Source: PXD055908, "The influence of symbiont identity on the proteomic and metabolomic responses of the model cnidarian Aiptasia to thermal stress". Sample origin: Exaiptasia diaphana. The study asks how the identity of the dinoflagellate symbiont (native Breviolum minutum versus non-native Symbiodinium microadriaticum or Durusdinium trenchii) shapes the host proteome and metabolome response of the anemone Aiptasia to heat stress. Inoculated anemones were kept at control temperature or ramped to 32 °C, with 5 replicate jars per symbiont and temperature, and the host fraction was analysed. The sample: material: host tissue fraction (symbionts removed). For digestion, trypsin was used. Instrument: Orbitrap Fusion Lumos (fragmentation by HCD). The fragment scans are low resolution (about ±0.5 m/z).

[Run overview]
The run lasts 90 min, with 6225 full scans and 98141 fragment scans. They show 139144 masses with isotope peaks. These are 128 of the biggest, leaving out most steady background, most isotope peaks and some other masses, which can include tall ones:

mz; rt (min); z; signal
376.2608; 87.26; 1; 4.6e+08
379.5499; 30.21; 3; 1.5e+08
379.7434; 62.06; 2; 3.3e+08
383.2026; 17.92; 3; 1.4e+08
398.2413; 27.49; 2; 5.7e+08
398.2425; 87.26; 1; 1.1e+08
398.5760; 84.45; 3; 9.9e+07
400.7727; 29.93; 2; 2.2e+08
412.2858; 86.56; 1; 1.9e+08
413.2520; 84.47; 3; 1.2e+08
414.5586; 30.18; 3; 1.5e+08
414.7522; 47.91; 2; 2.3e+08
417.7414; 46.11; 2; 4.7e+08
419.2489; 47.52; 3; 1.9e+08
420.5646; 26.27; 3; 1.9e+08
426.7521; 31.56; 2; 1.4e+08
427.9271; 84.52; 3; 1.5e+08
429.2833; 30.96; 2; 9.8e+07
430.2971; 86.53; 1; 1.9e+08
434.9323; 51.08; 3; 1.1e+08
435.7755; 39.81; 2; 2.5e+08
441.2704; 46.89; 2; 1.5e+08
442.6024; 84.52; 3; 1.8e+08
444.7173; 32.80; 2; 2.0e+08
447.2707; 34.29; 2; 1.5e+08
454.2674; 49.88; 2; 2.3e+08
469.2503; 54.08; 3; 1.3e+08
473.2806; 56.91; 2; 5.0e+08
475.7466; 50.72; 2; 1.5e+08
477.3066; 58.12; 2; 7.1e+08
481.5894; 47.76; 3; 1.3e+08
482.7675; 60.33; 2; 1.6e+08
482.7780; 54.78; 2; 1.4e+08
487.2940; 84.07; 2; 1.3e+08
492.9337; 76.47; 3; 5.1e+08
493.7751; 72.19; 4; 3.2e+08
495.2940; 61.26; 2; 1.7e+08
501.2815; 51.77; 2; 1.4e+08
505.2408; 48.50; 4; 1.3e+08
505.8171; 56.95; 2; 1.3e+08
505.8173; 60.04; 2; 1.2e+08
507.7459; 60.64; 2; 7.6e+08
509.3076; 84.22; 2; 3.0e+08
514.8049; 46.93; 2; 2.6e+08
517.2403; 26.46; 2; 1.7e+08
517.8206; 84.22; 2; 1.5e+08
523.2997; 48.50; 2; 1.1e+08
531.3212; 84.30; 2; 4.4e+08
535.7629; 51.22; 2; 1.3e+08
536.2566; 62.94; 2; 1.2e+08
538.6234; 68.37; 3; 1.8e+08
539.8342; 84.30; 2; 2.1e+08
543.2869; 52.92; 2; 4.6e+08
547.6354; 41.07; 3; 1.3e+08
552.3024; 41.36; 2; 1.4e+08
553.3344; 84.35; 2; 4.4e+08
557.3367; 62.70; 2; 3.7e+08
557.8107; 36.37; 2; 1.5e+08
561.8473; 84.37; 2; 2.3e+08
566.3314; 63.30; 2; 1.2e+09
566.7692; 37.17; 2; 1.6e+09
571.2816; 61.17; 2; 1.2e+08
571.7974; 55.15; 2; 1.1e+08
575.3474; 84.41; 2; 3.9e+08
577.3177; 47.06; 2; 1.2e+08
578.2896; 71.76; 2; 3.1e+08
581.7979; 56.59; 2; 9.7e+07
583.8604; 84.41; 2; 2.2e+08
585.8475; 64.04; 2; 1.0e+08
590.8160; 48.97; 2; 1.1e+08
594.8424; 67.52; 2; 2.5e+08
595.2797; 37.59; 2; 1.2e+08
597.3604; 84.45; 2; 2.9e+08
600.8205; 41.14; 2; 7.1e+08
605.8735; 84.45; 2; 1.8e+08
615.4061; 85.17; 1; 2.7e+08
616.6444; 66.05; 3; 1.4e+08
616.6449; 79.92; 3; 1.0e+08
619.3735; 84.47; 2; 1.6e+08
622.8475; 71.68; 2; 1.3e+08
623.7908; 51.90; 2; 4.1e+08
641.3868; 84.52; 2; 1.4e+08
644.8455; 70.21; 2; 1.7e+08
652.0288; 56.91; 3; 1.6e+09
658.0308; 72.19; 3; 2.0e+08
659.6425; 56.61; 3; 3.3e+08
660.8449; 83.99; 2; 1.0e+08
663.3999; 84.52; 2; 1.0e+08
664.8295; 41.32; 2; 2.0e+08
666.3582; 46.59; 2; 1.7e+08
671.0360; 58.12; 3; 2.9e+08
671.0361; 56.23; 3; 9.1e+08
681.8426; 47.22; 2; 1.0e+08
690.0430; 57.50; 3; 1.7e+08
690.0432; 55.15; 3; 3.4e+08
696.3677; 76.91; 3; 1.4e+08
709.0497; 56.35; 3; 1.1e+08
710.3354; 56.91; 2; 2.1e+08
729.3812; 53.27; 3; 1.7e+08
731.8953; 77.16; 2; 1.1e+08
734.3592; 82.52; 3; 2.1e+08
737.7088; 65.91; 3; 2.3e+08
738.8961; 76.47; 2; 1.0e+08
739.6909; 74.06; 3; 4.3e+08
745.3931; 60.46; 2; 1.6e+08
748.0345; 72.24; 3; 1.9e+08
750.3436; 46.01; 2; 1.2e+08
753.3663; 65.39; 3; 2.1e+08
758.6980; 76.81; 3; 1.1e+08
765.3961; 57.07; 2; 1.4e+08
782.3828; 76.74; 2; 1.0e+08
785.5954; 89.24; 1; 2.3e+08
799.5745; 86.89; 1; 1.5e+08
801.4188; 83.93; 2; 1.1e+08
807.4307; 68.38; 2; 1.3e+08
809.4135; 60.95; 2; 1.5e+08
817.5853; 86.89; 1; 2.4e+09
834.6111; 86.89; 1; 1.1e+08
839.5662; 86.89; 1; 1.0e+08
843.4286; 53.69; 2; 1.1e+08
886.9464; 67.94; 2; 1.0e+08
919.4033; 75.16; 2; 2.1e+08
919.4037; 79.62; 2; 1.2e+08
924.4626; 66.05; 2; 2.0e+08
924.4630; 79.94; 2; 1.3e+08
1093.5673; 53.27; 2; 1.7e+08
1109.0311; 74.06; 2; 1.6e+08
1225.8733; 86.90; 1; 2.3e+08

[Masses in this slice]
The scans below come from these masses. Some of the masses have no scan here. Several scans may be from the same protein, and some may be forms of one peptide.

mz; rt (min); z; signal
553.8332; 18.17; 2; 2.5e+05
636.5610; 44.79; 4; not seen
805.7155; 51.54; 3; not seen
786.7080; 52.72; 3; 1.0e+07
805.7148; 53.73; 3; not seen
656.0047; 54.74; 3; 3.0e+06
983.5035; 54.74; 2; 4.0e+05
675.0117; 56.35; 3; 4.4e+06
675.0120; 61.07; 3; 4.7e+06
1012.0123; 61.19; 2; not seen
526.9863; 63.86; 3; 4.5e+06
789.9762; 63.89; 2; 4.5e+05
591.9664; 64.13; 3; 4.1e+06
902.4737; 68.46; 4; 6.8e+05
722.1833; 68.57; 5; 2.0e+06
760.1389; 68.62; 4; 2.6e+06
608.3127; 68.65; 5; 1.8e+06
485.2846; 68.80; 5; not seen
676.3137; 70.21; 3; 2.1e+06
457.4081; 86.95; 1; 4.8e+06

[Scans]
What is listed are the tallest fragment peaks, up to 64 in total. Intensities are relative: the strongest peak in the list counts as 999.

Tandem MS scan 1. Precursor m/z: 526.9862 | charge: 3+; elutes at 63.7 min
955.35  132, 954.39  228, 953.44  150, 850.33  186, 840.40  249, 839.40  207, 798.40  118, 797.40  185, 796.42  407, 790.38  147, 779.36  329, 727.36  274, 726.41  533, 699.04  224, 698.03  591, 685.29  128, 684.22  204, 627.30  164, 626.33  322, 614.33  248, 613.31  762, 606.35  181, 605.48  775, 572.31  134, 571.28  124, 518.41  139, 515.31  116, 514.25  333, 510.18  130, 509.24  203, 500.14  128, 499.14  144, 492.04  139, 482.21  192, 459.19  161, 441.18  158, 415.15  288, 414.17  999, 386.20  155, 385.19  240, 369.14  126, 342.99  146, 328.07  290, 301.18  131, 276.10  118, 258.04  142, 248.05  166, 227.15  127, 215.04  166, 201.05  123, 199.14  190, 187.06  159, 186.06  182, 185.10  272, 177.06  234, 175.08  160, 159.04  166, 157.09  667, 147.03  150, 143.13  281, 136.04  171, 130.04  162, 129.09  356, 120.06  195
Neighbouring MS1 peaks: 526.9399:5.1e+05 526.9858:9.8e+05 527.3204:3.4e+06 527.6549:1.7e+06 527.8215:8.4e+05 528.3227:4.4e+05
Call: AIGKPC(+57.02)GVGLVIPGLK
Est. probability: 99%
Protein: Calponin-homology (CH) domain-containing protein (A0A913WYH0)
Assignments:
955.35  132 "unknown", 954.39  228 "unknown", 953.44  150 "b10", 850.33  186 "unknown", 840.40  249 "b9", 839.40  207 "unknown", 798.40  118 "unknown", 797.40  185 "y8 13C", 796.42  407 "y8", 790.38  147 "unknown", 779.36  329 "unknown", 727.36  274 "unknown", 726.41  533 "unknown", 699.04  224 "unknown", 698.03  591 "y14^2", 685.29  128 "unknown", 684.22  204 "b7", 627.30  164 "unknown", 626.33  322 "y6", 614.33  248 "unknown", 613.31  762 "unknown", 606.35  181 "unknown", 605.48  775 "y12^2", 572.31  134 "unknown", 571.28  124 "unknown", 518.41  139 "unknown", 515.31  116 "unknown", 514.25  333 "unknown", 510.18  130 "unknown", 509.24  203 "y5-18", 500.14  128 "unknown", 499.14  144 "unknown", 492.04  139 "unknown", 482.21  192 "unknown", 459.19  161 "unknown", 441.18  158 "unknown", 415.15  288 "y4 13C", 414.17  999 "y4", 386.20  155 "unknown", 385.19  240 "unknown", 369.14  126 "unknown", 342.99  146 "unknown", 328.07  290 "unknown", 301.18  131 "unknown", 276.10  118 "unknown", 258.04  142 "unknown", 248.05  166 "unknown", 227.15  127 "unknown", 215.04  166 "unknown", 201.05  123 "unknown", 199.14  190 "unknown", 187.06  159 "unknown", 186.06  182 "unknown", 185.10  272 "b2", 177.06  234 "unknown", 175.08  160 "unknown", 159.04  166 "y3^2", 157.09  667 "a2", 147.03  150 "y1", 143.13  281 "unknown", 136.04  171 "unknown", 130.04  162 "unknown", 129.09  356 "y1-18", 120.06  195 "unknown"

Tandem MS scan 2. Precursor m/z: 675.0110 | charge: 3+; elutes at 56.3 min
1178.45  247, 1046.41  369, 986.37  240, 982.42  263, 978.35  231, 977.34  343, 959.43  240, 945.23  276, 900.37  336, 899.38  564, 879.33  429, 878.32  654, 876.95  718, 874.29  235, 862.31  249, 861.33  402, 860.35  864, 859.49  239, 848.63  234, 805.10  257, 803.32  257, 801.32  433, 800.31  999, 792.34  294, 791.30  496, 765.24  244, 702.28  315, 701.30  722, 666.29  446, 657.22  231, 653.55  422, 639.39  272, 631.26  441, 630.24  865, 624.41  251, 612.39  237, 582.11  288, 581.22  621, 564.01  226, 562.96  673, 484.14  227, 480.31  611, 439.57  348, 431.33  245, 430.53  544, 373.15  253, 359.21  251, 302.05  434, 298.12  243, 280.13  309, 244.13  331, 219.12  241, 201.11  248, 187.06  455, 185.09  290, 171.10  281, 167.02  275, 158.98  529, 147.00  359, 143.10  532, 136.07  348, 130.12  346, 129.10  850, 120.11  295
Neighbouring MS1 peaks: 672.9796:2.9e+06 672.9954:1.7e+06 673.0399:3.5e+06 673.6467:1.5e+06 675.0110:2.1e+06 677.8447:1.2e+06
Call: H(+57.02)IEGSPISVM(+15.99)VVAPEAADK
Est. probability: 35%
Next best: HIE(+57.02)GSPISVM(+15.99)VVAPEAADK (prob. 20%); (+57.02)-HIEGSPISVM(+15.99)VVAPEAADK (prob. 15%)
The peaks do not settle the modification site.
Protein: Calponin-homology (CH) domain-containing protein (A0A913WYH0), if the peptide is right
Assignments (first sequence):
1178.45  247 "unknown", 1046.41  369 "y10", 986.37  240 "unknown", 982.42  263 "unknown", 978.35  231 "b9 13C", 977.34  343 "b9", 959.43  240 "b9-18", 945.23  276 "unknown", 900.37  336 "y9 13C", 899.38  564 "y9", 879.33  429 "b8 13C", 878.32  654 "b8", 876.95  718 "unknown", 874.29  235 "unknown", 862.31  249 "unknown", 861.33  402 "b8-18 13C", 860.35  864 "b8-18", 859.49  239 "unknown", 848.63  234 "unknown", 805.10  257 "unknown", 803.32  257 "unknown", 801.32  433 "y8 13C", 800.31  999 "y8", 792.34  294 "b7 13C", 791.30  496 "b7", 765.24  244 "y15^2", 702.28  315 "y7 13C", 701.30  722 "y7", 666.29  446 "unknown", 657.22  231 "unknown", 653.55  422 "unknown", 639.39  272 "unknown", 631.26  441 "y6 13C", 630.24  865 "y6", 624.41  251 "unknown", 612.39  237 "b11^2", 582.11  288 "b5 13C", 581.22  621 "b5", 564.01  226 "unknown", 562.96  673 "b10^2", 484.14  227 "unknown", 480.31  611 "b9-18^2", 439.57  348 "b8^2", 431.33  245 "unknown", 430.53  544 "unknown", 373.15  253 "unknown", 359.21  251 "unknown", 302.05  434 "unknown", 298.12  243 "unknown", 280.13  309 "a2", 244.13  331 "unknown", 219.12  241 "b3^2", 201.11  248 "unknown", 187.06  455 "unknown", 185.09  290 "unknown", 171.10  281 "unknown", 167.02  275 "a1 or y3^2", 158.98  529 "unknown", 147.00  359 "y1", 143.10  532 "unknown", 136.07  348 "unknown", 130.12  346 "unknown", 129.10  850 "y1-18", 120.11  295 "unknown"

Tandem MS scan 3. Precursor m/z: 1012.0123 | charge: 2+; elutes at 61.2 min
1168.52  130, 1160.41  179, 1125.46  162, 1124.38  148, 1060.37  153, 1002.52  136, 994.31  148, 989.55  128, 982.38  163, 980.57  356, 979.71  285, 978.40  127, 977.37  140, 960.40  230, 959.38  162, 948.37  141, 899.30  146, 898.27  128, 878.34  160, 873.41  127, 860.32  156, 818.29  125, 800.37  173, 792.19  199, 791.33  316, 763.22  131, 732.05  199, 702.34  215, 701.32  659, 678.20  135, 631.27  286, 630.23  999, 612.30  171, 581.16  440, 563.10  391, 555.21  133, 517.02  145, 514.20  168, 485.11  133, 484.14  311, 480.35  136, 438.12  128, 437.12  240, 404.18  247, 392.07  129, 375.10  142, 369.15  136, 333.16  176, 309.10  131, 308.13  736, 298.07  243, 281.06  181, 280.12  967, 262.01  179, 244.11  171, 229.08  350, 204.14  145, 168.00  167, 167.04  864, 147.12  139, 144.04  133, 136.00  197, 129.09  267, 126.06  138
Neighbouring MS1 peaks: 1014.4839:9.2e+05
Call: H(+57.02)IEGSPISVM(+15.99)VVAPEAADK
Est. probability: 60%
Next best: (+57.02)-HIEGSPISVM(+15.99)VVAPEAADK (prob. 10%)
The peaks do not settle the modification site.
Protein: Calponin-homology (CH) domain-containing protein (A0A913WYH0), if the peptide is right
Assignments (first sequence):
1168.52  130 "unknown", 1160.41  179 "unknown", 1125.46  162 "unknown", 1124.38  148 "b10", 1060.37  153 "unknown", 1002.52  136 "unknown", 994.31  148 "unknown", 989.55  128 "unknown", 982.38  163 "unknown", 980.57  356 "unknown", 979.71  285 "unknown", 978.40  127 "unknown", 977.37  140 "b9", 960.40  230 "unknown", 959.38  162 "b9-18", 948.37  141 "unknown", 899.30  146 "y9", 898.27  128 "unknown", 878.34  160 "b8", 873.41  127 "unknown", 860.32  156 "b8-18", 818.29  125 "unknown", 800.37  173 "y8", 792.19  199 "b7 13C", 791.33  316 "b7", 763.22  131 "unknown", 732.05  199 "unknown", 702.34  215 "y7 13C", 701.32  659 "y7", 678.20  135 "b6", 631.27  286 "y6 13C", 630.23  999 "y6", 612.30  171 "b11^2 or y6-18", 581.16  440 "b5", 563.10  391 "b5-18 or b10^2", 555.21  133 "unknown", 517.02  145 "unknown", 514.20  168 "unknown", 485.11  133 "unknown", 484.14  311 "unknown", 480.35  136 "unknown", 438.12  128 "unknown", 437.12  240 "b3", 404.18  247 "y4", 392.07  129 "unknown", 375.10  142 "unknown", 369.15  136 "unknown", 333.16  176 "y3", 309.10  131 "unknown", 308.13  736 "b2", 298.07  243 "unknown", 281.06  181 "unknown", 280.12  967 "a2", 262.01  179 "y2", 244.11  171 "y2-18", 229.08  350 "unknown", 204.14  145 "unknown", 168.00  167 "unknown", 167.04  864 "a1", 147.12  139 "y1", 144.04  133 "unknown", 136.00  197 "unknown", 129.09  267 "y1-18", 126.06  138 "unknown"

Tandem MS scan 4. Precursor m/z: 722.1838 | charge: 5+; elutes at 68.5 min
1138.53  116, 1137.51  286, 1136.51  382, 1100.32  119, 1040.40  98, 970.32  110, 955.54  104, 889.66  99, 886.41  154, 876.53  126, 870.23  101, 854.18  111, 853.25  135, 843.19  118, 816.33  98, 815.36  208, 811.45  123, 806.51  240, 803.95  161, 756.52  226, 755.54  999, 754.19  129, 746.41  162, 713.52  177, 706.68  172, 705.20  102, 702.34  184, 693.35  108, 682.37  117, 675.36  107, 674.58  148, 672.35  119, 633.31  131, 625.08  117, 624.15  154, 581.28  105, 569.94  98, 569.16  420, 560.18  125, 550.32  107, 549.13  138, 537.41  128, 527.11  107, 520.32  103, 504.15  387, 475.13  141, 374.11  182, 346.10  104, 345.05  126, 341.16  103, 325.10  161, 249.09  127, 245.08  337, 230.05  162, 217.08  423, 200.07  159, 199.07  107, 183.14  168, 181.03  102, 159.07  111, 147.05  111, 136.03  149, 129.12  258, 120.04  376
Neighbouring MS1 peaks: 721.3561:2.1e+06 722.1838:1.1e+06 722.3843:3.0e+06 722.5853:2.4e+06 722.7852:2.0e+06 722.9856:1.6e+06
Call: DEPLNLKPNDKNTLSVAFTPFEPGEHKINITK
Est. probability: 99%
Protein: Calponin-homology (CH) domain-containing protein (A0A913WYH0)
Assignments:
1138.53  116 "unknown", 1137.51  286 "unknown", 1136.51  382 "y10 or b10", 1100.32  119 "unknown", 1040.40  98 "unknown", 970.32  110 "unknown", 955.54  104 "unknown", 889.66  99 "unknown", 886.41  154 "unknown", 876.53  126 "unknown", 870.23  101 "unknown", 854.18  111 "unknown", 853.25  135 "unknown", 843.19  118 "unknown", 816.33  98 "unknown", 815.36  208 "unknown", 811.45  123 "unknown", 806.51  240 "unknown", 803.95  161 "unknown", 756.52  226 "unknown", 755.54  999 "y13^2", 754.19  129 "unknown", 746.41  162 "unknown", 713.52  177 "unknown", 706.68  172 "unknown", 705.20  102 "unknown", 702.34  184 "unknown", 693.35  108 "unknown", 682.37  117 "b6", 675.36  107 "unknown", 674.58  148 "unknown", 672.35  119 "unknown", 633.31  131 "y11^2 or b11^2", 625.08  117 "unknown", 624.15  154 "unknown", 581.28  105 "unknown", 569.94  98 "unknown", 569.16  420 "b5", 560.18  125 "unknown", 550.32  107 "unknown", 549.13  138 "unknown", 537.41  128 "unknown", 527.11  107 "unknown", 520.32  103 "y9^2", 504.15  387 "unknown", 475.13  141 "y4", 374.11  182 "unknown", 346.10  104 "unknown", 345.05  126 "unknown", 341.16  103 "unknown", 325.10  161 "unknown", 249.09  127 "unknown", 245.08  337 "b2", 230.05  162 "y2-18", 217.08  423 "a2", 200.07  159 "unknown", 199.07  107 "unknown", 183.14  168 "unknown", 181.03  102 "unknown", 159.07  111 "unknown", 147.05  111 "y1", 136.03  149 "unknown", 129.12  258 "y1-18", 120.04  376 "F immonium"

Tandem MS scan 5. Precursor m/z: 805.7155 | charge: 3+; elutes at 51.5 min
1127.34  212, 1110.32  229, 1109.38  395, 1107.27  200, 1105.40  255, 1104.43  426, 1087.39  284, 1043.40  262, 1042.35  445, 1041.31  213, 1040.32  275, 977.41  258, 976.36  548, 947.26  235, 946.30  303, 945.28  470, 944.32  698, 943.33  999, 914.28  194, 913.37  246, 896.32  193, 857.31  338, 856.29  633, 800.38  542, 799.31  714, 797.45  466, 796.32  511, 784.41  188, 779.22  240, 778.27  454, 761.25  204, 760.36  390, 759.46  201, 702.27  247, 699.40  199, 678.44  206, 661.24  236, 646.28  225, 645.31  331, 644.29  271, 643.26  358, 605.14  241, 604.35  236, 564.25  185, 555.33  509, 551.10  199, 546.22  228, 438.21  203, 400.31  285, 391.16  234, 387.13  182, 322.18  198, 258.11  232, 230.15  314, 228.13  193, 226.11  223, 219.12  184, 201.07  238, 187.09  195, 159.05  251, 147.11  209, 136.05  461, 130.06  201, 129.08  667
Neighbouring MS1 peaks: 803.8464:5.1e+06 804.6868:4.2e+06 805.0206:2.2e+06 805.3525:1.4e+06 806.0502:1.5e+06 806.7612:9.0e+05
Call: EGQHVTGSPFSVM(+15.99)VSGPGPAD(+57.02)ASK
Est. probability: 70%
Protein: Calponin-homology (CH) domain-containing protein (A0A913WYH0), if the peptide is right
Assignments:
1127.34  212 "b11", 1110.32  229 "b11-18 13C", 1109.38  395 "b11-18", 1107.27  200 "unknown", 1105.40  255 "unknown", 1104.43  426 "unknown", 1087.39  284 "unknown", 1043.40  262 "y11 13C", 1042.35  445 "y11", 1041.31  213 "b10 13C", 1040.32  275 "b10", 977.41  258 "unknown", 976.36  548 "unknown", 947.26  235 "unknown", 946.30  303 "unknown", 945.28  470 "unknown", 944.32  698 "y10 13C", 943.33  999 "y10", 914.28  194 "unknown", 913.37  246 "unknown", 896.32  193 "unknown", 857.31  338 "unknown", 856.29  633 "y9", 800.38  542 "unknown", 799.31  714 "y8", 797.45  466 "unknown", 796.32  511 "b8", 784.41  188 "unknown", 779.22  240 "b8-18 13C", 778.27  454 "b8-18", 761.25  204 "unknown", 760.36  390 "unknown", 759.46  201 "unknown", 702.27  247 "y7", 699.40  199 "unknown", 678.44  206 "b13-18^2", 661.24  236 "unknown", 646.28  225 "unknown", 645.31  331 "y6", 644.29  271 "unknown", 643.26  358 "unknown", 605.14  241 "unknown", 604.35  236 "unknown", 564.25  185 "b11^2", 555.33  509 "unknown", 551.10  199 "b5", 546.22  228 "unknown", 438.21  203 "unknown", 400.31  285 "y8^2", 391.16  234 "unknown", 387.13  182 "unknown", 322.18  198 "unknown", 258.11  232 "unknown", 230.15  314 "unknown", 228.13  193 "unknown", 226.11  223 "unknown", 219.12  184 "unknown", 201.07  238 "unknown", 187.09  195 "b2", 159.05  251 "a2", 147.11  209 "y1", 136.05  461 "unknown", 130.06  201 "unknown", 129.08  667 "y1-18"

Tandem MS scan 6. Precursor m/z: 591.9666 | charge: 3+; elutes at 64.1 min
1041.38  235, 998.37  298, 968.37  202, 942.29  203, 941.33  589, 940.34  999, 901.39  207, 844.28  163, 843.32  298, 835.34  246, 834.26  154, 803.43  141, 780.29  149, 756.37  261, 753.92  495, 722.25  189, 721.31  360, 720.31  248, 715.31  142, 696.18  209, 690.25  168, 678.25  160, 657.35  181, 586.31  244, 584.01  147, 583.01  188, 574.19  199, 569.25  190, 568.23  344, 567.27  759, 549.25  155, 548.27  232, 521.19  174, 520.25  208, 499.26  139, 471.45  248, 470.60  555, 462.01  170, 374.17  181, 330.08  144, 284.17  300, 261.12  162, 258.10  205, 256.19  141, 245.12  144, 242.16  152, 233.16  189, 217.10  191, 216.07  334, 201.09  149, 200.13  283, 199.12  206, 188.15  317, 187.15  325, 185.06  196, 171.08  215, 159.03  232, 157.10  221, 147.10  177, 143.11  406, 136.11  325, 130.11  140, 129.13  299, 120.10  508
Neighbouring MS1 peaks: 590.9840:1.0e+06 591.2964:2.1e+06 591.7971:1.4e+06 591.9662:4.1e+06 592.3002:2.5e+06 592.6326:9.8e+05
Call: NTLSVAFTPFEPGEHK
Est. probability: 99%
Protein: Calponin-homology (CH) domain-containing protein (A0A913WYH0)
Assignments:
1041.38  235 "unknown", 998.37  298 "unknown", 968.37  202 "unknown", 942.29  203 "unknown", 941.33  589 "y8 13C", 940.34  999 "y8", 901.39  207 "unknown", 844.28  163 "y7 13C", 843.32  298 "y7", 835.34  246 "unknown", 834.26  154 "unknown", 803.43  141 "unknown", 780.29  149 "unknown", 756.37  261 "unknown", 753.92  495 "unknown", 722.25  189 "unknown", 721.31  360 "unknown", 720.31  248 "unknown", 715.31  142 "b7-18", 696.18  209 "y6", 690.25  168 "unknown", 678.25  160 "unknown", 657.35  181 "unknown", 586.31  244 "b6", 584.01  147 "unknown", 583.01  188 "unknown", 574.19  199 "unknown", 569.25  190 "unknown", 568.23  344 "y5 13C", 567.27  759 "y5", 549.25  155 "unknown", 548.27  232 "unknown", 521.19  174 "unknown", 520.25  208 "unknown", 499.26  139 "unknown", 471.45  248 "unknown", 470.60  555 "y8^2", 462.01  170 "unknown", 374.17  181 "unknown", 330.08  144 "unknown", 284.17  300 "y2", 261.12  162 "unknown", 258.10  205 "unknown", 256.19  141 "unknown", 245.12  144 "unknown", 242.16  152 "unknown", 233.16  189 "unknown", 217.10  191 "unknown", 216.07  334 "b2", 201.09  149 "unknown", 200.13  283 "unknown", 199.12  206 "unknown", 188.15  317 "unknown", 187.15  325 "unknown", 185.06  196 "unknown", 171.08  215 "unknown", 159.03  232 "unknown", 157.10  221 "unknown", 147.10  177 "y1", 143.11  406 "unknown", 136.11  325 "unknown", 130.11  140 "unknown", 129.13  299 "y1-18", 120.10  508 "F immonium"

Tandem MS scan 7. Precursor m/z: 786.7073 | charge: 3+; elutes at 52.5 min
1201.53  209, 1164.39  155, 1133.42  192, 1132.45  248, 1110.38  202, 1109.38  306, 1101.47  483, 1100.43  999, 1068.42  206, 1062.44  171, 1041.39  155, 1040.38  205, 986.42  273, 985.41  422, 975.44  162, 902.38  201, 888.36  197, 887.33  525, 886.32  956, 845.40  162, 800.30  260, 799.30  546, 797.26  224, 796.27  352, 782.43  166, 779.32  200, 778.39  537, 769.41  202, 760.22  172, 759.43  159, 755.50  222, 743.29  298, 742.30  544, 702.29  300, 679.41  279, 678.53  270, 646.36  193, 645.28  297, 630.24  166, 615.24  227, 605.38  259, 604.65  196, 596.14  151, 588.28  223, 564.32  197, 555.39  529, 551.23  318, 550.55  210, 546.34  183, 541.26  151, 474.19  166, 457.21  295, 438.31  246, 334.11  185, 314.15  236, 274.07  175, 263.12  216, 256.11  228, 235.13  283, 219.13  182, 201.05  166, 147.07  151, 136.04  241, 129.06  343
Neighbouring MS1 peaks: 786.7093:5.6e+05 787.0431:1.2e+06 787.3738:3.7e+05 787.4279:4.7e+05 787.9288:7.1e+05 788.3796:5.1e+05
Call: EGQHVTGSPFSVM(+15.99)VSGPGPADASK
Est. probability: 99%
Protein: Calponin-homology (CH) domain-containing protein (A0A913WYH0)
Assignments:
1201.53  209 "unknown", 1164.39  155 "unknown", 1133.42  192 "y12 13C", 1132.45  248 "y12", 1110.38  202 "unknown", 1109.38  306 "b11-18", 1101.47  483 "unknown", 1100.43  999 "unknown", 1068.42  206 "unknown", 1062.44  171 "unknown", 1041.39  155 "b10 13C", 1040.38  205 "b10", 986.42  273 "y11 13C", 985.41  422 "y11", 975.44  162 "unknown", 902.38  201 "unknown", 888.36  197 "unknown", 887.33  525 "y10 13C", 886.32  956 "y10", 845.40  162 "unknown", 800.30  260 "y9 13C", 799.30  546 "y9", 797.26  224 "b8 13C", 796.27  352 "b8", 782.43  166 "unknown", 779.32  200 "unknown", 778.39  537 "unknown", 769.41  202 "unknown", 760.22  172 "unknown", 759.43  159 "unknown", 755.50  222 "unknown", 743.29  298 "y8 13C", 742.30  544 "y8", 702.29  300 "unknown", 679.41  279 "unknown", 678.53  270 "unknown", 646.36  193 "unknown", 645.28  297 "y7", 630.24  166 "unknown", 615.24  227 "unknown", 605.38  259 "unknown", 604.65  196 "unknown", 596.14  151 "unknown", 588.28  223 "y6", 564.32  197 "b11^2", 555.39  529 "unknown", 551.23  318 "b5", 550.55  210 "unknown", 546.34  183 "unknown", 541.26  151 "unknown", 474.19  166 "y5-17", 457.21  295 "unknown", 438.31  246 "unknown", 334.11  185 "unknown", 314.15  236 "unknown", 274.07  175 "unknown", 263.12  216 "unknown", 256.11  228 "unknown", 235.13  283 "unknown", 219.13  182 "unknown", 201.05  166 "unknown", 147.07  151 "y1", 136.04  241 "unknown", 129.06  343 "y1-18"

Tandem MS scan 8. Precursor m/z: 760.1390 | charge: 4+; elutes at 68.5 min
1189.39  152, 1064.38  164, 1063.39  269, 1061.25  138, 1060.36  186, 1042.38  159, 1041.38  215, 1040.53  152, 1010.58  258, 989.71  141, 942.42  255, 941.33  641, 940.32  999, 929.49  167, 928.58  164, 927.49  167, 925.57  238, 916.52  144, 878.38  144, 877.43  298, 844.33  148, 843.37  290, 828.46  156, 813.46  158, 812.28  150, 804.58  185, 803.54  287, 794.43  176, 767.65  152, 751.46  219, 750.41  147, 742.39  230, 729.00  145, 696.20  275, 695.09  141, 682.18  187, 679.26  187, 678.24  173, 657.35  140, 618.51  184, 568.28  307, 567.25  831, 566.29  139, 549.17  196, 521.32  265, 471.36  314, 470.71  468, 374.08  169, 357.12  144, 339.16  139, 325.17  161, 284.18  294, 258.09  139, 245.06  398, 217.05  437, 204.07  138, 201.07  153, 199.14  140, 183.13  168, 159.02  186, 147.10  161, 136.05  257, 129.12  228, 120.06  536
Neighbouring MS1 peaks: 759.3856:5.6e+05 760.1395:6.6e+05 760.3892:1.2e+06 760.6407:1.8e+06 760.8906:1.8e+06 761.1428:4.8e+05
Compared with scan 4, this peptide measures about 569.36 Da lighter. Shared peaks include that scan's b2, b6 and y1. Moved by the same mass, divided by the ion's charge: scan 4's y13^2 to 470.71 (y8^2 here).
Call: DEPLNLKPNDKNTLSVAFTPFEPGEHK
Est. probability: 90%
Protein: Calponin-homology (CH) domain-containing protein (A0A913WYH0)
Assignments:
1189.39  152 "unknown", 1064.38  164 "unknown", 1063.39  269 "unknown", 1061.25  138 "unknown", 1060.36  186 "unknown", 1042.38  159 "y9 13C", 1041.38  215 "y9", 1040.53  152 "b19-18^2", 1010.58  258 "unknown", 989.71  141 "unknown", 942.42  255 "unknown", 941.33  641 "y8 13C", 940.32  999 "y8", 929.49  167 "unknown", 928.58  164 "unknown", 927.49  167 "unknown", 925.57  238 "b17^2", 916.52  144 "b17-18^2", 878.38  144 "unknown", 877.43  298 "unknown", 844.33  148 "y7 13C", 843.37  290 "y7", 828.46  156 "unknown", 813.46  158 "unknown", 812.28  150 "unknown", 804.58  185 "unknown", 803.54  287 "unknown", 794.43  176 "unknown", 767.65  152 "unknown", 751.46  219 "unknown", 750.41  147 "unknown", 742.39  230 "unknown", 729.00  145 "unknown", 696.20  275 "y6", 695.09  141 "unknown", 682.18  187 "b6", 679.26  187 "y6-17", 678.24  173 "y6-18", 657.35  140 "unknown", 618.51  184 "unknown", 568.28  307 "y5 13C", 567.25  831 "y5", 566.29  139 "unknown", 549.17  196 "y5-18", 521.32  265 "y9^2", 471.36  314 "unknown", 470.71  468 "y8^2", 374.08  169 "unknown", 357.12  144 "unknown", 339.16  139 "unknown", 325.17  161 "unknown", 284.18  294 "y2", 258.09  139 "unknown", 245.06  398 "b2", 217.05  437 "a2", 204.07  138 "unknown", 201.07  153 "unknown", 199.14  140 "unknown", 183.13  168 "unknown", 159.02  186 "unknown", 147.10  161 "y1", 136.05  257 "unknown", 129.12  228 "y1-18", 120.06  536 "F immonium"

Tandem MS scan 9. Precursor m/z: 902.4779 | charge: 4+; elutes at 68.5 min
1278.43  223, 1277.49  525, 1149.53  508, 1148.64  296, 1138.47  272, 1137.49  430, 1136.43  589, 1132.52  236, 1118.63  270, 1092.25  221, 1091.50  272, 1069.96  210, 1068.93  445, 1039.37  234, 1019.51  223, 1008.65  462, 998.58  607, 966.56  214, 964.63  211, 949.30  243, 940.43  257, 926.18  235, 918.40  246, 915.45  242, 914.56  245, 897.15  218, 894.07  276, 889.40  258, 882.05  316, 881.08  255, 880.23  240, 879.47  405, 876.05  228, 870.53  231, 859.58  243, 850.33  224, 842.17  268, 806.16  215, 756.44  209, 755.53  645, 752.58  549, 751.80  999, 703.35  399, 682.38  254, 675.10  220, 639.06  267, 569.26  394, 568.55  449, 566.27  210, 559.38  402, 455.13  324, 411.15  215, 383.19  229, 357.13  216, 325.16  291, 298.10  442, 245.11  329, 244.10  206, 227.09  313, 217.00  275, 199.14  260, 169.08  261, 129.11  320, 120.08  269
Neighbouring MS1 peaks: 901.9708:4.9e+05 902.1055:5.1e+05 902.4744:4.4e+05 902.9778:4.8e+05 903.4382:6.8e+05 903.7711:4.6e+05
Same neutral mass as scan 4, in a different charge state and at about the same time. Recurring here: that scan's b2, b5, b6 and y13^2.
Call: DEPLNLKPNDKNTLSVAFTPFEPGEHKINITK
Est. probability: 90%
Protein: Calponin-homology (CH) domain-containing protein (A0A913WYH0)
Assignments:
1278.43  223 "unknown", 1277.49  525 "unknown", 1149.53  508 "unknown", 1148.64  296 "unknown", 1138.47  272 "unknown", 1137.49  430 "unknown", 1136.43  589 "y10 or b10", 1132.52  236 "unknown", 1118.63  270 "y10-18 or b10-18", 1092.25  221 "unknown", 1091.50  272 "unknown", 1069.96  210 "unknown", 1068.93  445 "unknown", 1039.37  234 "y9", 1019.51  223 "unknown", 1008.65  462 "unknown", 998.58  607 "unknown", 966.56  214 "unknown", 964.63  211 "y17^2 or b26^3", 949.30  243 "unknown", 940.43  257 "unknown", 926.18  235 "unknown", 918.40  246 "unknown", 915.45  242 "unknown", 914.56  245 "unknown", 897.15  218 "unknown", 894.07  276 "unknown", 889.40  258 "b8-18", 882.05  316 "unknown", 881.08  255 "b16-18^2", 880.23  240 "unknown", 879.47  405 "y15^2 or a8", 876.05  228 "b24^3", 870.53  231 "unknown", 859.58  243 "unknown", 850.33  224 "unknown", 842.17  268 "unknown", 806.16  215 "y14^2", 756.44  209 "unknown", 755.53  645 "y13^2", 752.58  549 "unknown", 751.80  999 "unknown", 703.35  399 "unknown", 682.38  254 "b6", 675.10  220 "unknown", 639.06  267 "unknown", 569.26  394 "b5", 568.55  449 "unknown", 566.27  210 "unknown", 559.38  402 "unknown", 455.13  324 "b4", 411.15  215 "unknown", 383.19  229 "unknown", 357.13  216 "unknown", 325.16  291 "unknown", 298.10  442 "unknown", 245.11  329 "b2", 244.10  206 "unknown", 227.09  313 "b2-18", 217.00  275 "a2", 199.14  260 "unknown", 169.08  261 "unknown", 129.11  320 "y1-18", 120.08  269 "F immonium"

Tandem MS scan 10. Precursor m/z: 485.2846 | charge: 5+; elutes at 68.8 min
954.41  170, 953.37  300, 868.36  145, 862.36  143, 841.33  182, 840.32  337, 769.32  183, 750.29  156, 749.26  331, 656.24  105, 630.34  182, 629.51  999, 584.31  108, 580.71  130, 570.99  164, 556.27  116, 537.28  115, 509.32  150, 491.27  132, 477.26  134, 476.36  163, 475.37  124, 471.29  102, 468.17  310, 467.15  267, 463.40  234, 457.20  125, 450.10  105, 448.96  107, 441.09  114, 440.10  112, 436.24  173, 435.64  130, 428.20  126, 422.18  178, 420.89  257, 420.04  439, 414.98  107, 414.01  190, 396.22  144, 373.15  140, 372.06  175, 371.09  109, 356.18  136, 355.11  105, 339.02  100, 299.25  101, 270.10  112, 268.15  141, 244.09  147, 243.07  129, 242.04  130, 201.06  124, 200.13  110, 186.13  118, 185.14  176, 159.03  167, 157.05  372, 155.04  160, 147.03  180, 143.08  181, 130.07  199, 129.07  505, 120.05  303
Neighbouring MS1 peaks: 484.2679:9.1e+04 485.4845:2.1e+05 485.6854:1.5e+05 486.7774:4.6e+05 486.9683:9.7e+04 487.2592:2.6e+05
Against scan 1, this peptide measures about 843.45 Da heavier. Recurring here: that scan's b9, b10 and y1.
Call: AIGKPC(+57.02)GVGLVIPGLKLPDDFKK
Est. probability: 99%
Protein: Calponin-homology (CH) domain-containing protein (A0A913WYH0)
Assignments:
954.41  170 "b10 13C", 953.37  300 "b10", 868.36  145 "unknown", 862.36  143 "y7", 841.33  182 "b9 13C", 840.32  337 "b9", 769.32  183 "unknown", 750.29  156 "y6 13C", 749.26  331 "y6", 656.24  105 "a7", 630.34  182 "unknown", 629.51  999 "y11^2 or b19^3", 584.31  108 "unknown", 580.71  130 "unknown", 570.99  164 "unknown", 556.27  116 "unknown", 537.28  115 "y4", 509.32  150 "unknown", 491.27  132 "unknown", 477.26  134 "unknown", 476.36  163 "unknown", 475.37  124 "unknown", 471.29  102 "unknown", 468.17  310 "unknown", 467.15  267 "b5", 463.40  234 "unknown", 457.20  125 "unknown", 450.10  105 "unknown", 448.96  107 "unknown", 441.09  114 "unknown", 440.10  112 "unknown", 436.24  173 "unknown", 435.64  130 "unknown", 428.20  126 "unknown", 422.18  178 "y3", 420.89  257 "unknown", 420.04  439 "y11^3", 414.98  107 "unknown", 414.01  190 "unknown", 396.22  144 "unknown", 373.15  140 "unknown", 372.06  175 "unknown", 371.09  109 "unknown", 356.18  136 "unknown", 355.11  105 "unknown", 339.02  100 "unknown", 299.25  101 "unknown", 270.10  112 "unknown", 268.15  141 "unknown", 244.09  147 "unknown", 243.07  129 "unknown", 242.04  130 "b3", 201.06  124 "unknown", 200.13  110 "unknown", 186.13  118 "unknown", 185.14  176 "unknown", 159.03  167 "unknown", 157.05  372 "a2", 155.04  160 "unknown", 147.03  180 "y1", 143.08  181 "unknown", 130.07  199 "unknown", 129.07  505 "y1-18", 120.05  303 "F immonium"

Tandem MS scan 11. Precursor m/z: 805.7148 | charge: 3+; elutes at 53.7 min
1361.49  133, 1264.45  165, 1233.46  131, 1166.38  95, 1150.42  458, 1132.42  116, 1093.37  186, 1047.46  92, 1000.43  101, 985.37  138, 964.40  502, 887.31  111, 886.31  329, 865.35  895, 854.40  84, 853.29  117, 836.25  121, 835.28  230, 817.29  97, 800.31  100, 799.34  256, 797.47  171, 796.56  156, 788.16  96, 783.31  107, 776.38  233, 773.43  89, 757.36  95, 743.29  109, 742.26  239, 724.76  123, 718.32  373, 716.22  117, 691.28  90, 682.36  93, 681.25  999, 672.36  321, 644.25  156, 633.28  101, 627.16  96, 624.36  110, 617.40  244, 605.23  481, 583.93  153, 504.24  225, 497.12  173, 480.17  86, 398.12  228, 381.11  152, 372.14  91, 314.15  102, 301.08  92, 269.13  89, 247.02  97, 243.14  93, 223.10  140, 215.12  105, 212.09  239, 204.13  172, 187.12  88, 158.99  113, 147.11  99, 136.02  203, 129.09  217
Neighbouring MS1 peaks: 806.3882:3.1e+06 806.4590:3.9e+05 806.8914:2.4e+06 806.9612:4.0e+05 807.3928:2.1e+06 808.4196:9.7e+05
Call: EGQH(+57.02)VTGSPFSVM(+15.99)VSGPGPADASK
Est. probability: 15%
Next best: E(+57.02)GQHVTGSPFSVM(+15.99)VSGPGPADASK (prob. 15%); (+57.02)-EGQHVTGSPFSVM(+15.99)VSGPGPADASK (prob. 5%)
The peaks do not settle the modification site.
Protein: Calponin-homology (CH) domain-containing protein (A0A913WYH0), if the peptide is right
Assignments (first sequence):
1361.49  133 "unknown", 1264.45  165 "unknown", 1233.46  131 "unknown", 1166.38  95 "b11-18", 1150.42  458 "unknown", 1132.42  116 "y12", 1093.37  186 "unknown", 1047.46  92 "unknown", 1000.43  101 "unknown", 985.37  138 "y11", 964.40  502 "unknown", 887.31  111 "y10 13C", 886.31  329 "y10", 865.35  895 "unknown", 854.40  84 "unknown", 853.29  117 "b8", 836.25  121 "b8-18 13C", 835.28  230 "b8-18", 817.29  97 "unknown", 800.31  100 "y9 13C", 799.34  256 "y9", 797.47  171 "unknown", 796.56  156 "unknown", 788.16  96 "unknown", 783.31  107 "unknown", 776.38  233 "unknown", 773.43  89 "unknown", 757.36  95 "unknown", 743.29  109 "y8 13C", 742.26  239 "y8", 724.76  123 "unknown", 718.32  373 "unknown", 716.22  117 "b13^2", 691.28  90 "b6-18", 682.36  93 "unknown", 681.25  999 "a6", 672.36  321 "unknown", 644.25  156 "unknown", 633.28  101 "b12-18^2", 627.16  96 "y7-18", 624.36  110 "unknown", 617.40  244 "unknown", 605.23  481 "unknown", 583.93  153 "unknown", 504.24  225 "unknown", 497.12  173 "unknown", 480.17  86 "unknown", 398.12  228 "unknown", 381.11  152 "unknown", 372.14  91 "unknown", 314.15  102 "unknown", 301.08  92 "unknown", 269.13  89 "unknown", 247.02  97 "unknown", 243.14  93 "unknown", 223.10  140 "unknown", 215.12  105 "unknown", 212.09  239 "unknown", 204.13  172 "unknown", 187.12  88 "b2", 158.99  113 "a2", 147.11  99 "y1", 136.02  203 "unknown", 129.09  217 "y1-18"

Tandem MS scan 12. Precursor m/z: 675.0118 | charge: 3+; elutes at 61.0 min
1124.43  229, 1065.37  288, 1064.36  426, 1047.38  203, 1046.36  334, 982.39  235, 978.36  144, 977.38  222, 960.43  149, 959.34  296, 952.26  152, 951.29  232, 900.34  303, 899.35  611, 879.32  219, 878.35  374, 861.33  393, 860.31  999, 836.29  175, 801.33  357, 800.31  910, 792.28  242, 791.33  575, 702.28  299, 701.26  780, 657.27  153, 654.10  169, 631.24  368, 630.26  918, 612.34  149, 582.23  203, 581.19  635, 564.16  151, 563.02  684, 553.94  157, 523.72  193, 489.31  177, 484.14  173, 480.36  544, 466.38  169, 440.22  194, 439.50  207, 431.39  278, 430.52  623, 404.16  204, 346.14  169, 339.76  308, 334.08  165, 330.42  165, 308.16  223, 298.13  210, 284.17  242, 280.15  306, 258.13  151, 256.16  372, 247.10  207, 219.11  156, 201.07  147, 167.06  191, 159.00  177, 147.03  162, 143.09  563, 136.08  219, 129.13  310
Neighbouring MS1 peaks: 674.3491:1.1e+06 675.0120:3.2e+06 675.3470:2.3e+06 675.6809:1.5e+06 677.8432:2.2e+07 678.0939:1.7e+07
Call: H(+57.02)IEGSPISVM(+15.99)VVAPEAADK
Est. probability: 60%
Next best: (+57.02)-HIEGSPISVM(+15.99)VVAPEAADK (prob. 5%)
The peaks do not settle the modification site.
Protein: Calponin-homology (CH) domain-containing protein (A0A913WYH0), if the peptide is right
Assignments (first sequence):
1124.43  229 "b10", 1065.37  288 "unknown", 1064.36  426 "unknown", 1047.38  203 "y10 13C", 1046.36  334 "y10", 982.39  235 "unknown", 978.36  144 "b9 13C", 977.38  222 "b9", 960.43  149 "unknown", 959.34  296 "unknown", 952.26  152 "unknown", 951.29  232 "unknown", 900.34  303 "y9 13C", 899.35  611 "y9", 879.32  219 "b8 13C", 878.35  374 "b8", 861.33  393 "b8-18 13C", 860.31  999 "b8-18", 836.29  175 "unknown", 801.33  357 "y8 13C", 800.31  910 "y8", 792.28  242 "b7 13C", 791.33  575 "b7", 702.28  299 "y7 13C", 701.26  780 "y7", 657.27  153 "unknown", 654.10  169 "unknown", 631.24  368 "y6 13C", 630.26  918 "y6", 612.34  149 "b11^2", 582.23  203 "b5 13C", 581.19  635 "b5", 564.16  151 "unknown", 563.02  684 "b10^2", 553.94  157 "b10-18^2", 523.72  193 "y10^2", 489.31  177 "b9^2", 484.14  173 "unknown", 480.36  544 "b9-18^2", 466.38  169 "unknown", 440.22  194 "unknown", 439.50  207 "unknown", 431.39  278 "unknown", 430.52  623 "unknown", 404.16  204 "y4", 346.14  169 "unknown", 339.76  308 "b6^2", 334.08  165 "unknown", 330.42  165 "unknown", 308.16  223 "b2", 298.13  210 "unknown", 284.17  242 "unknown", 280.15  306 "a2", 258.13  151 "unknown", 256.16  372 "unknown", 247.10  207 "unknown", 219.11  156 "b3^2", 201.07  147 "unknown", 167.06  191 "a1 or y3^2", 159.00  177 "unknown", 147.03  162 "y1", 143.09  563 "unknown", 136.08  219 "unknown", 129.13  310 "unknown"

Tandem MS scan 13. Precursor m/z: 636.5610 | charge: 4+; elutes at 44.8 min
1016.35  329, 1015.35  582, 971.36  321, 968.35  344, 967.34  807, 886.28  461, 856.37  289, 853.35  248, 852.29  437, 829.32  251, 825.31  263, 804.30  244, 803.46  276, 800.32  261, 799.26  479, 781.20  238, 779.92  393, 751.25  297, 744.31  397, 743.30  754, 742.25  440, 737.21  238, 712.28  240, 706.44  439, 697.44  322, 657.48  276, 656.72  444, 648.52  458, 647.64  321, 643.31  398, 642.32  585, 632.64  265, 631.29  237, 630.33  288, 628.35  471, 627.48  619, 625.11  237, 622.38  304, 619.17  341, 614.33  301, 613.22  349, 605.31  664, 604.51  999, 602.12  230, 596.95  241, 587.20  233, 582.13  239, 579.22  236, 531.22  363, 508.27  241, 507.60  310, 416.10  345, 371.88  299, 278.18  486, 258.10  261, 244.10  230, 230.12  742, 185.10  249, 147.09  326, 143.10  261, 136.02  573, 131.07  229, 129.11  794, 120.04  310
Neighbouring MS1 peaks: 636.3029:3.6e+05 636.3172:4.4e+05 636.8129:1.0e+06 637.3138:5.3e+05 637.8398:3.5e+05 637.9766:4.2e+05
Call: KEGQH(+57.02)VTGSPFSVM(+15.99)VSGPGPADASK
Est. probability: 35%
Protein: Calponin-homology (CH) domain-containing protein (A0A913WYH0), if the peptide is right
Assignments:
1016.35  329 "unknown", 1015.35  582 "unknown", 971.36  321 "unknown", 968.35  344 "unknown", 967.34  807 "unknown", 886.28  461 "y10", 856.37  289 "unknown", 853.35  248 "unknown", 852.29  437 "unknown", 829.32  251 "b15^2", 825.31  263 "y17^2", 804.30  244 "unknown", 803.46  276 "unknown", 800.32  261 "y9 13C", 799.26  479 "y9", 781.20  238 "y9-18", 779.92  393 "b14^2", 751.25  297 "unknown", 744.31  397 "unknown", 743.30  754 "unknown", 742.25  440 "y8", 737.21  238 "unknown", 712.28  240 "unknown", 706.44  439 "b13^2", 697.44  322 "unknown", 657.48  276 "unknown", 656.72  444 "b12^2", 648.52  458 "unknown", 647.64  321 "unknown", 643.31  398 "unknown", 642.32  585 "unknown", 632.64  265 "unknown", 631.29  237 "unknown", 630.33  288 "unknown", 628.35  471 "unknown", 627.48  619 "unknown", 625.11  237 "unknown", 622.38  304 "unknown", 619.17  341 "unknown", 614.33  301 "unknown", 613.22  349 "b11^2", 605.31  664 "unknown", 604.51  999 "unknown", 602.12  230 "unknown", 596.95  241 "unknown", 587.20  233 "unknown", 582.13  239 "unknown", 579.22  236 "unknown", 531.22  363 "unknown", 508.27  241 "unknown", 507.60  310 "unknown", 416.10  345 "unknown", 371.88  299 "y8^2", 278.18  486 "unknown", 258.10  261 "b2", 244.10  230 "unknown", 230.12  742 "a2", 185.10  249 "unknown", 147.09  326 "y1", 143.10  261 "unknown", 136.02  573 "unknown", 131.07  229 "unknown", 129.11  794 "unknown", 120.04  310 "F immonium"

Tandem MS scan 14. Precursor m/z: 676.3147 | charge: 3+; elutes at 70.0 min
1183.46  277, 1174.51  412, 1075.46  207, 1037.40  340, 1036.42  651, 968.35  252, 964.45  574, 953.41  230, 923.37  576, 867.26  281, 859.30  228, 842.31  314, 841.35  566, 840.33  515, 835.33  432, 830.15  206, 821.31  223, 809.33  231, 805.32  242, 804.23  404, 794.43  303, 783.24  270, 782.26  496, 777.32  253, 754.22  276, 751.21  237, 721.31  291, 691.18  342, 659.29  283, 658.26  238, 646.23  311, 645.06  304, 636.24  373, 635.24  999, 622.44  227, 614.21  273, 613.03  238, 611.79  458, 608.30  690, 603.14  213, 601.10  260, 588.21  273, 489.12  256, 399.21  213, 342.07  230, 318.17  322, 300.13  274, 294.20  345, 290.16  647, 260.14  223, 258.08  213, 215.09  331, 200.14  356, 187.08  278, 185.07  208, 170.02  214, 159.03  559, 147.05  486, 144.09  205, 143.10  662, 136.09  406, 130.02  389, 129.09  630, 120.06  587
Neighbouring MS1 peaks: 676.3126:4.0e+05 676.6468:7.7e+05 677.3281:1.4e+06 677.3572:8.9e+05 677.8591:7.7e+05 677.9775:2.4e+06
Call: (+57.02)-TC(+57.02)DKEIPGTWFPEDFK
Est. probability: 70%
Protein: Calponin-homology (CH) domain-containing protein (A0A913WYH0), if the peptide is right
Assignments:
1183.46  277 "unknown", 1174.51  412 "unknown", 1075.46  207 "unknown", 1037.40  340 "unknown", 1036.42  651 "unknown", 968.35  252 "y7", 964.45  574 "unknown", 953.41  230 "unknown", 923.37  576 "unknown", 867.26  281 "b14^2", 859.30  228 "unknown", 842.31  314 "unknown", 841.35  566 "unknown", 840.33  515 "unknown", 835.33  432 "unknown", 830.15  206 "unknown", 821.31  223 "unknown", 809.33  231 "unknown", 805.32  242 "b6 13C", 804.23  404 "b6", 794.43  303 "unknown", 783.24  270 "y6 13C", 782.26  496 "y6", 777.32  253 "unknown", 754.22  276 "unknown", 751.21  237 "unknown", 721.31  291 "unknown", 691.18  342 "b5", 659.29  283 "unknown", 658.26  238 "unknown", 646.23  311 "unknown", 645.06  304 "unknown", 636.24  373 "y5 13C", 635.24  999 "y5", 622.44  227 "unknown", 614.21  273 "b10-18^2", 613.03  238 "unknown", 611.79  458 "unknown", 608.30  690 "unknown", 603.14  213 "unknown", 601.10  260 "unknown", 588.21  273 "unknown", 489.12  256 "unknown", 399.21  213 "unknown", 342.07  230 "unknown", 318.17  322 "y5^2", 300.13  274 "unknown", 294.20  345 "y2", 290.16  647 "unknown", 260.14  223 "unknown", 258.08  213 "unknown", 215.09  331 "unknown", 200.14  356 "unknown", 187.08  278 "unknown", 185.07  208 "unknown", 170.02  214 "unknown", 159.03  559 "unknown", 147.05  486 "y1", 144.09  205 "unknown", 143.10  662 "unknown", 136.09  406 "unknown", 130.02  389 "unknown", 129.09  630 "y1-18", 120.06  587 "F immonium"

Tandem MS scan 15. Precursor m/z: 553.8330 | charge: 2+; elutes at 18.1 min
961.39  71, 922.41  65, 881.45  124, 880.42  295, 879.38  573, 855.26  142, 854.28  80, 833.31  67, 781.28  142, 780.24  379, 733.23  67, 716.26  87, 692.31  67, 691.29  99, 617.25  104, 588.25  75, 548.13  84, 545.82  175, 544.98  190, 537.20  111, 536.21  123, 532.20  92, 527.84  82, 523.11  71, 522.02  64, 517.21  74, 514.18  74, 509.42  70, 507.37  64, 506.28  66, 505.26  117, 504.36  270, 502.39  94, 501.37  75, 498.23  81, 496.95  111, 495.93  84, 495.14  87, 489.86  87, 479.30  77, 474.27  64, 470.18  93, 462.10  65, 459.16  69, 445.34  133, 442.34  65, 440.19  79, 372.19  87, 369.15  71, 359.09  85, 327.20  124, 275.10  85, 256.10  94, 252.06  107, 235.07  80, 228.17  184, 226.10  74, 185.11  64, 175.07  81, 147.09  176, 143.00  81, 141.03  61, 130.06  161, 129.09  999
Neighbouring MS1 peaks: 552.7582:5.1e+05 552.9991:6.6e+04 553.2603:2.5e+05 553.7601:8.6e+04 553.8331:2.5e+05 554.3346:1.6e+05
Call: VKVYGDGLKK
Est. probability: 99%
Protein: Calponin-homology (CH) domain-containing protein (A0A913WYH0)
Assignments:
961.39  71 "unknown", 922.41  65 "unknown", 881.45  124 "unknown", 880.42  295 "y8 13C", 879.38  573 "y8", 855.26  142 "unknown", 854.28  80 "unknown", 833.31  67 "unknown", 781.28  142 "y7 13C", 780.24  379 "y7", 733.23  67 "unknown", 716.26  87 "unknown", 692.31  67 "unknown", 691.29  99 "unknown", 617.25  104 "y6", 588.25  75 "unknown", 548.13  84 "unknown", 545.82  175 "unknown", 544.98  190 "p-18^2", 537.20  111 "unknown", 536.21  123 "unknown", 532.20  92 "unknown", 527.84  82 "unknown", 523.11  71 "unknown", 522.02  64 "unknown", 517.21  74 "unknown", 514.18  74 "unknown", 509.42  70 "unknown", 507.37  64 "unknown", 506.28  66 "unknown", 505.26  117 "unknown", 504.36  270 "y9^2", 502.39  94 "unknown", 501.37  75 "unknown", 498.23  81 "unknown", 496.95  111 "unknown", 495.93  84 "unknown", 495.14  87 "unknown", 489.86  87 "unknown", 479.30  77 "unknown", 474.27  64 "unknown", 470.18  93 "unknown", 462.10  65 "unknown", 459.16  69 "unknown", 445.34  133 "y4", 442.34  65 "unknown", 440.19  79 "y8^2", 372.19  87 "unknown", 369.15  71 "unknown", 359.09  85 "unknown", 327.20  124 "b3", 275.10  85 "y2", 256.10  94 "unknown", 252.06  107 "unknown", 235.07  80 "unknown", 228.17  184 "b2", 226.10  74 "unknown", 185.11  64 "unknown", 175.07  81 "unknown", 147.09  176 "y1", 143.00  81 "unknown", 141.03  61 "unknown", 130.06  161 "unknown", 129.09  999 "y1-18"

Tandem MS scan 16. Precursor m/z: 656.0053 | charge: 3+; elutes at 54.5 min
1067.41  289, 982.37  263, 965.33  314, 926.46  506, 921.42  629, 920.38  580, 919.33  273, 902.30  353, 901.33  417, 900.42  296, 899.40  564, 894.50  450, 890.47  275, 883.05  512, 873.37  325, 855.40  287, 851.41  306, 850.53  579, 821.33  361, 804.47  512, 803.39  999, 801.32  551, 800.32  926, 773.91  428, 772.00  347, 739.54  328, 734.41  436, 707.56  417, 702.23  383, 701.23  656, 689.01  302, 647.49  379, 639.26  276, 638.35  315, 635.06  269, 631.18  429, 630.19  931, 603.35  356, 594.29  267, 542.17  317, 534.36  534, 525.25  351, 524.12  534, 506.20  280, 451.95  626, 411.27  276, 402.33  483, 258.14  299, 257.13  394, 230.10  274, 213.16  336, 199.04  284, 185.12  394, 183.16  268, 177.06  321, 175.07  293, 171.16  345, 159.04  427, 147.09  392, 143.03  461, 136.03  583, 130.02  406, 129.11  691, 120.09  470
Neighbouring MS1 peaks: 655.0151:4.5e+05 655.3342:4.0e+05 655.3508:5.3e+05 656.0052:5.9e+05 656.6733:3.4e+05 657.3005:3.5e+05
Call: HIEGSPISVM(+15.99)VVAPEAADK
Est. probability: 99%
Protein: Calponin-homology (CH) domain-containing protein (A0A913WYH0)
Assignments:
1067.41  289 "b10", 982.37  263 "unknown", 965.33  314 "unknown", 926.46  506 "unknown", 921.42  629 "unknown", 920.38  580 "b9", 919.33  273 "unknown", 902.30  353 "unknown", 901.33  417 "unknown", 900.42  296 "y9 13C", 899.40  564 "y9", 894.50  450 "unknown", 890.47  275 "unknown", 883.05  512 "unknown", 873.37  325 "unknown", 855.40  287 "unknown", 851.41  306 "unknown", 850.53  579 "unknown", 821.33  361 "b8", 804.47  512 "unknown", 803.39  999 "unknown", 801.32  551 "y8 13C", 800.32  926 "y8", 773.91  428 "unknown", 772.00  347 "unknown", 739.54  328 "unknown", 734.41  436 "unknown", 707.56  417 "unknown", 702.23  383 "y7 13C", 701.23  656 "y7", 689.01  302 "unknown", 647.49  379 "unknown", 639.26  276 "unknown", 638.35  315 "unknown", 635.06  269 "unknown", 631.18  429 "y6 13C", 630.19  931 "y6", 603.35  356 "unknown", 594.29  267 "unknown", 542.17  317 "unknown", 534.36  534 "b10^2", 525.25  351 "unknown", 524.12  534 "b5", 506.20  280 "b5-18", 451.95  626 "unknown", 411.27  276 "b8^2", 402.33  483 "unknown", 258.14  299 "unknown", 257.13  394 "unknown", 230.10  274 "unknown", 213.16  336 "unknown", 199.04  284 "unknown", 185.12  394 "unknown", 183.16  268 "unknown", 177.06  321 "unknown", 175.07  293 "unknown", 171.16  345 "unknown", 159.04  427 "unknown", 147.09  392 "y1", 143.03  461 "unknown", 136.03  583 "unknown", 130.02  406 "unknown", 129.11  691 "unknown", 120.09  470 "unknown"

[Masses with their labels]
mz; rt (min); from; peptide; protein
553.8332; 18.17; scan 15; VKVYGDGLKK; Calponin-homology (CH) domain-containing protein (A0A913WYH0)
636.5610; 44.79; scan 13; KEGQH(+57.02)VTGSPFSVM(+15.99)VSGPGPADASK (only a guess); Calponin-homology (CH) domain-containing protein (A0A913WYH0), if the peptide is right
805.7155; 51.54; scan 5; EGQHVTGSPFSVM(+15.99)VSGPGPAD(+57.02)ASK (uncertain); Calponin-homology (CH) domain-containing protein (A0A913WYH0), if the peptide is right
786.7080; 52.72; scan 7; EGQHVTGSPFSVM(+15.99)VSGPGPADASK; Calponin-homology (CH) domain-containing protein (A0A913WYH0)
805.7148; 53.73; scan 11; EGQH(+57.02)VTGSPFSVM(+15.99)VSGPGPADASK (only a guess); Calponin-homology (CH) domain-containing protein (A0A913WYH0), if the peptide is right
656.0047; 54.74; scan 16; HIEGSPISVM(+15.99)VVAPEAADK; Calponin-homology (CH) domain-containing protein (A0A913WYH0)
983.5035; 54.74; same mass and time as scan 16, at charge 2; HIEGSPISVM(+15.99)VVAPEAADK; Calponin-homology (CH) domain-containing protein (A0A913WYH0)
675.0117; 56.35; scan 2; H(+57.02)IEGSPISVM(+15.99)VVAPEAADK (only a guess); Calponin-homology (CH) domain-containing protein (A0A913WYH0), if the peptide is right
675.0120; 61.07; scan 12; H(+57.02)IEGSPISVM(+15.99)VVAPEAADK (uncertain); Calponin-homology (CH) domain-containing protein (A0A913WYH0), if the peptide is right
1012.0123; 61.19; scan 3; H(+57.02)IEGSPISVM(+15.99)VVAPEAADK (uncertain); Calponin-homology (CH) domain-containing protein (A0A913WYH0), if the peptide is right
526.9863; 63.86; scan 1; AIGKPC(+57.02)GVGLVIPGLK; Calponin-homology (CH) domain-containing protein (A0A913WYH0)
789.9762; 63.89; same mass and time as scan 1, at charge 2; AIGKPC(+57.02)GVGLVIPGLK; Calponin-homology (CH) domain-containing protein (A0A913WYH0)
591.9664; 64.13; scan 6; NTLSVAFTPFEPGEHK; Calponin-homology (CH) domain-containing protein (A0A913WYH0)
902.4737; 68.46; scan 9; DEPLNLKPNDKNTLSVAFTPFEPGEHKINITK; Calponin-homology (CH) domain-containing protein (A0A913WYH0)
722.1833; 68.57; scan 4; DEPLNLKPNDKNTLSVAFTPFEPGEHKINITK; Calponin-homology (CH) domain-containing protein (A0A913WYH0)
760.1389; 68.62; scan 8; DEPLNLKPNDKNTLSVAFTPFEPGEHK; Calponin-homology (CH) domain-containing protein (A0A913WYH0)
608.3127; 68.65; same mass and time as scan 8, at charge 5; DEPLNLKPNDKNTLSVAFTPFEPGEHK; Calponin-homology (CH) domain-containing protein (A0A913WYH0)
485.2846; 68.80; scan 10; AIGKPC(+57.02)GVGLVIPGLKLPDDFKK; Calponin-homology (CH) domain-containing protein (A0A913WYH0)
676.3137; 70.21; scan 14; (+57.02)-TC(+57.02)DKEIPGTWFPEDFK (uncertain); Calponin-homology (CH) domain-containing protein (A0A913WYH0), if the peptide is right
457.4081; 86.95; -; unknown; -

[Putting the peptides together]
- Scans 1, 4, 6, 7, 8, 9, 10, 15 and 16: 8 peptides of Calponin-homology (CH) domain-containing protein (A0A913WYH0). These scans cover residues 2417-2448, 2538-2579 and 2624-2657 of its 3233 residues. Scans 2, 3, 5, 11, 12, 13 and 14 may belong here too.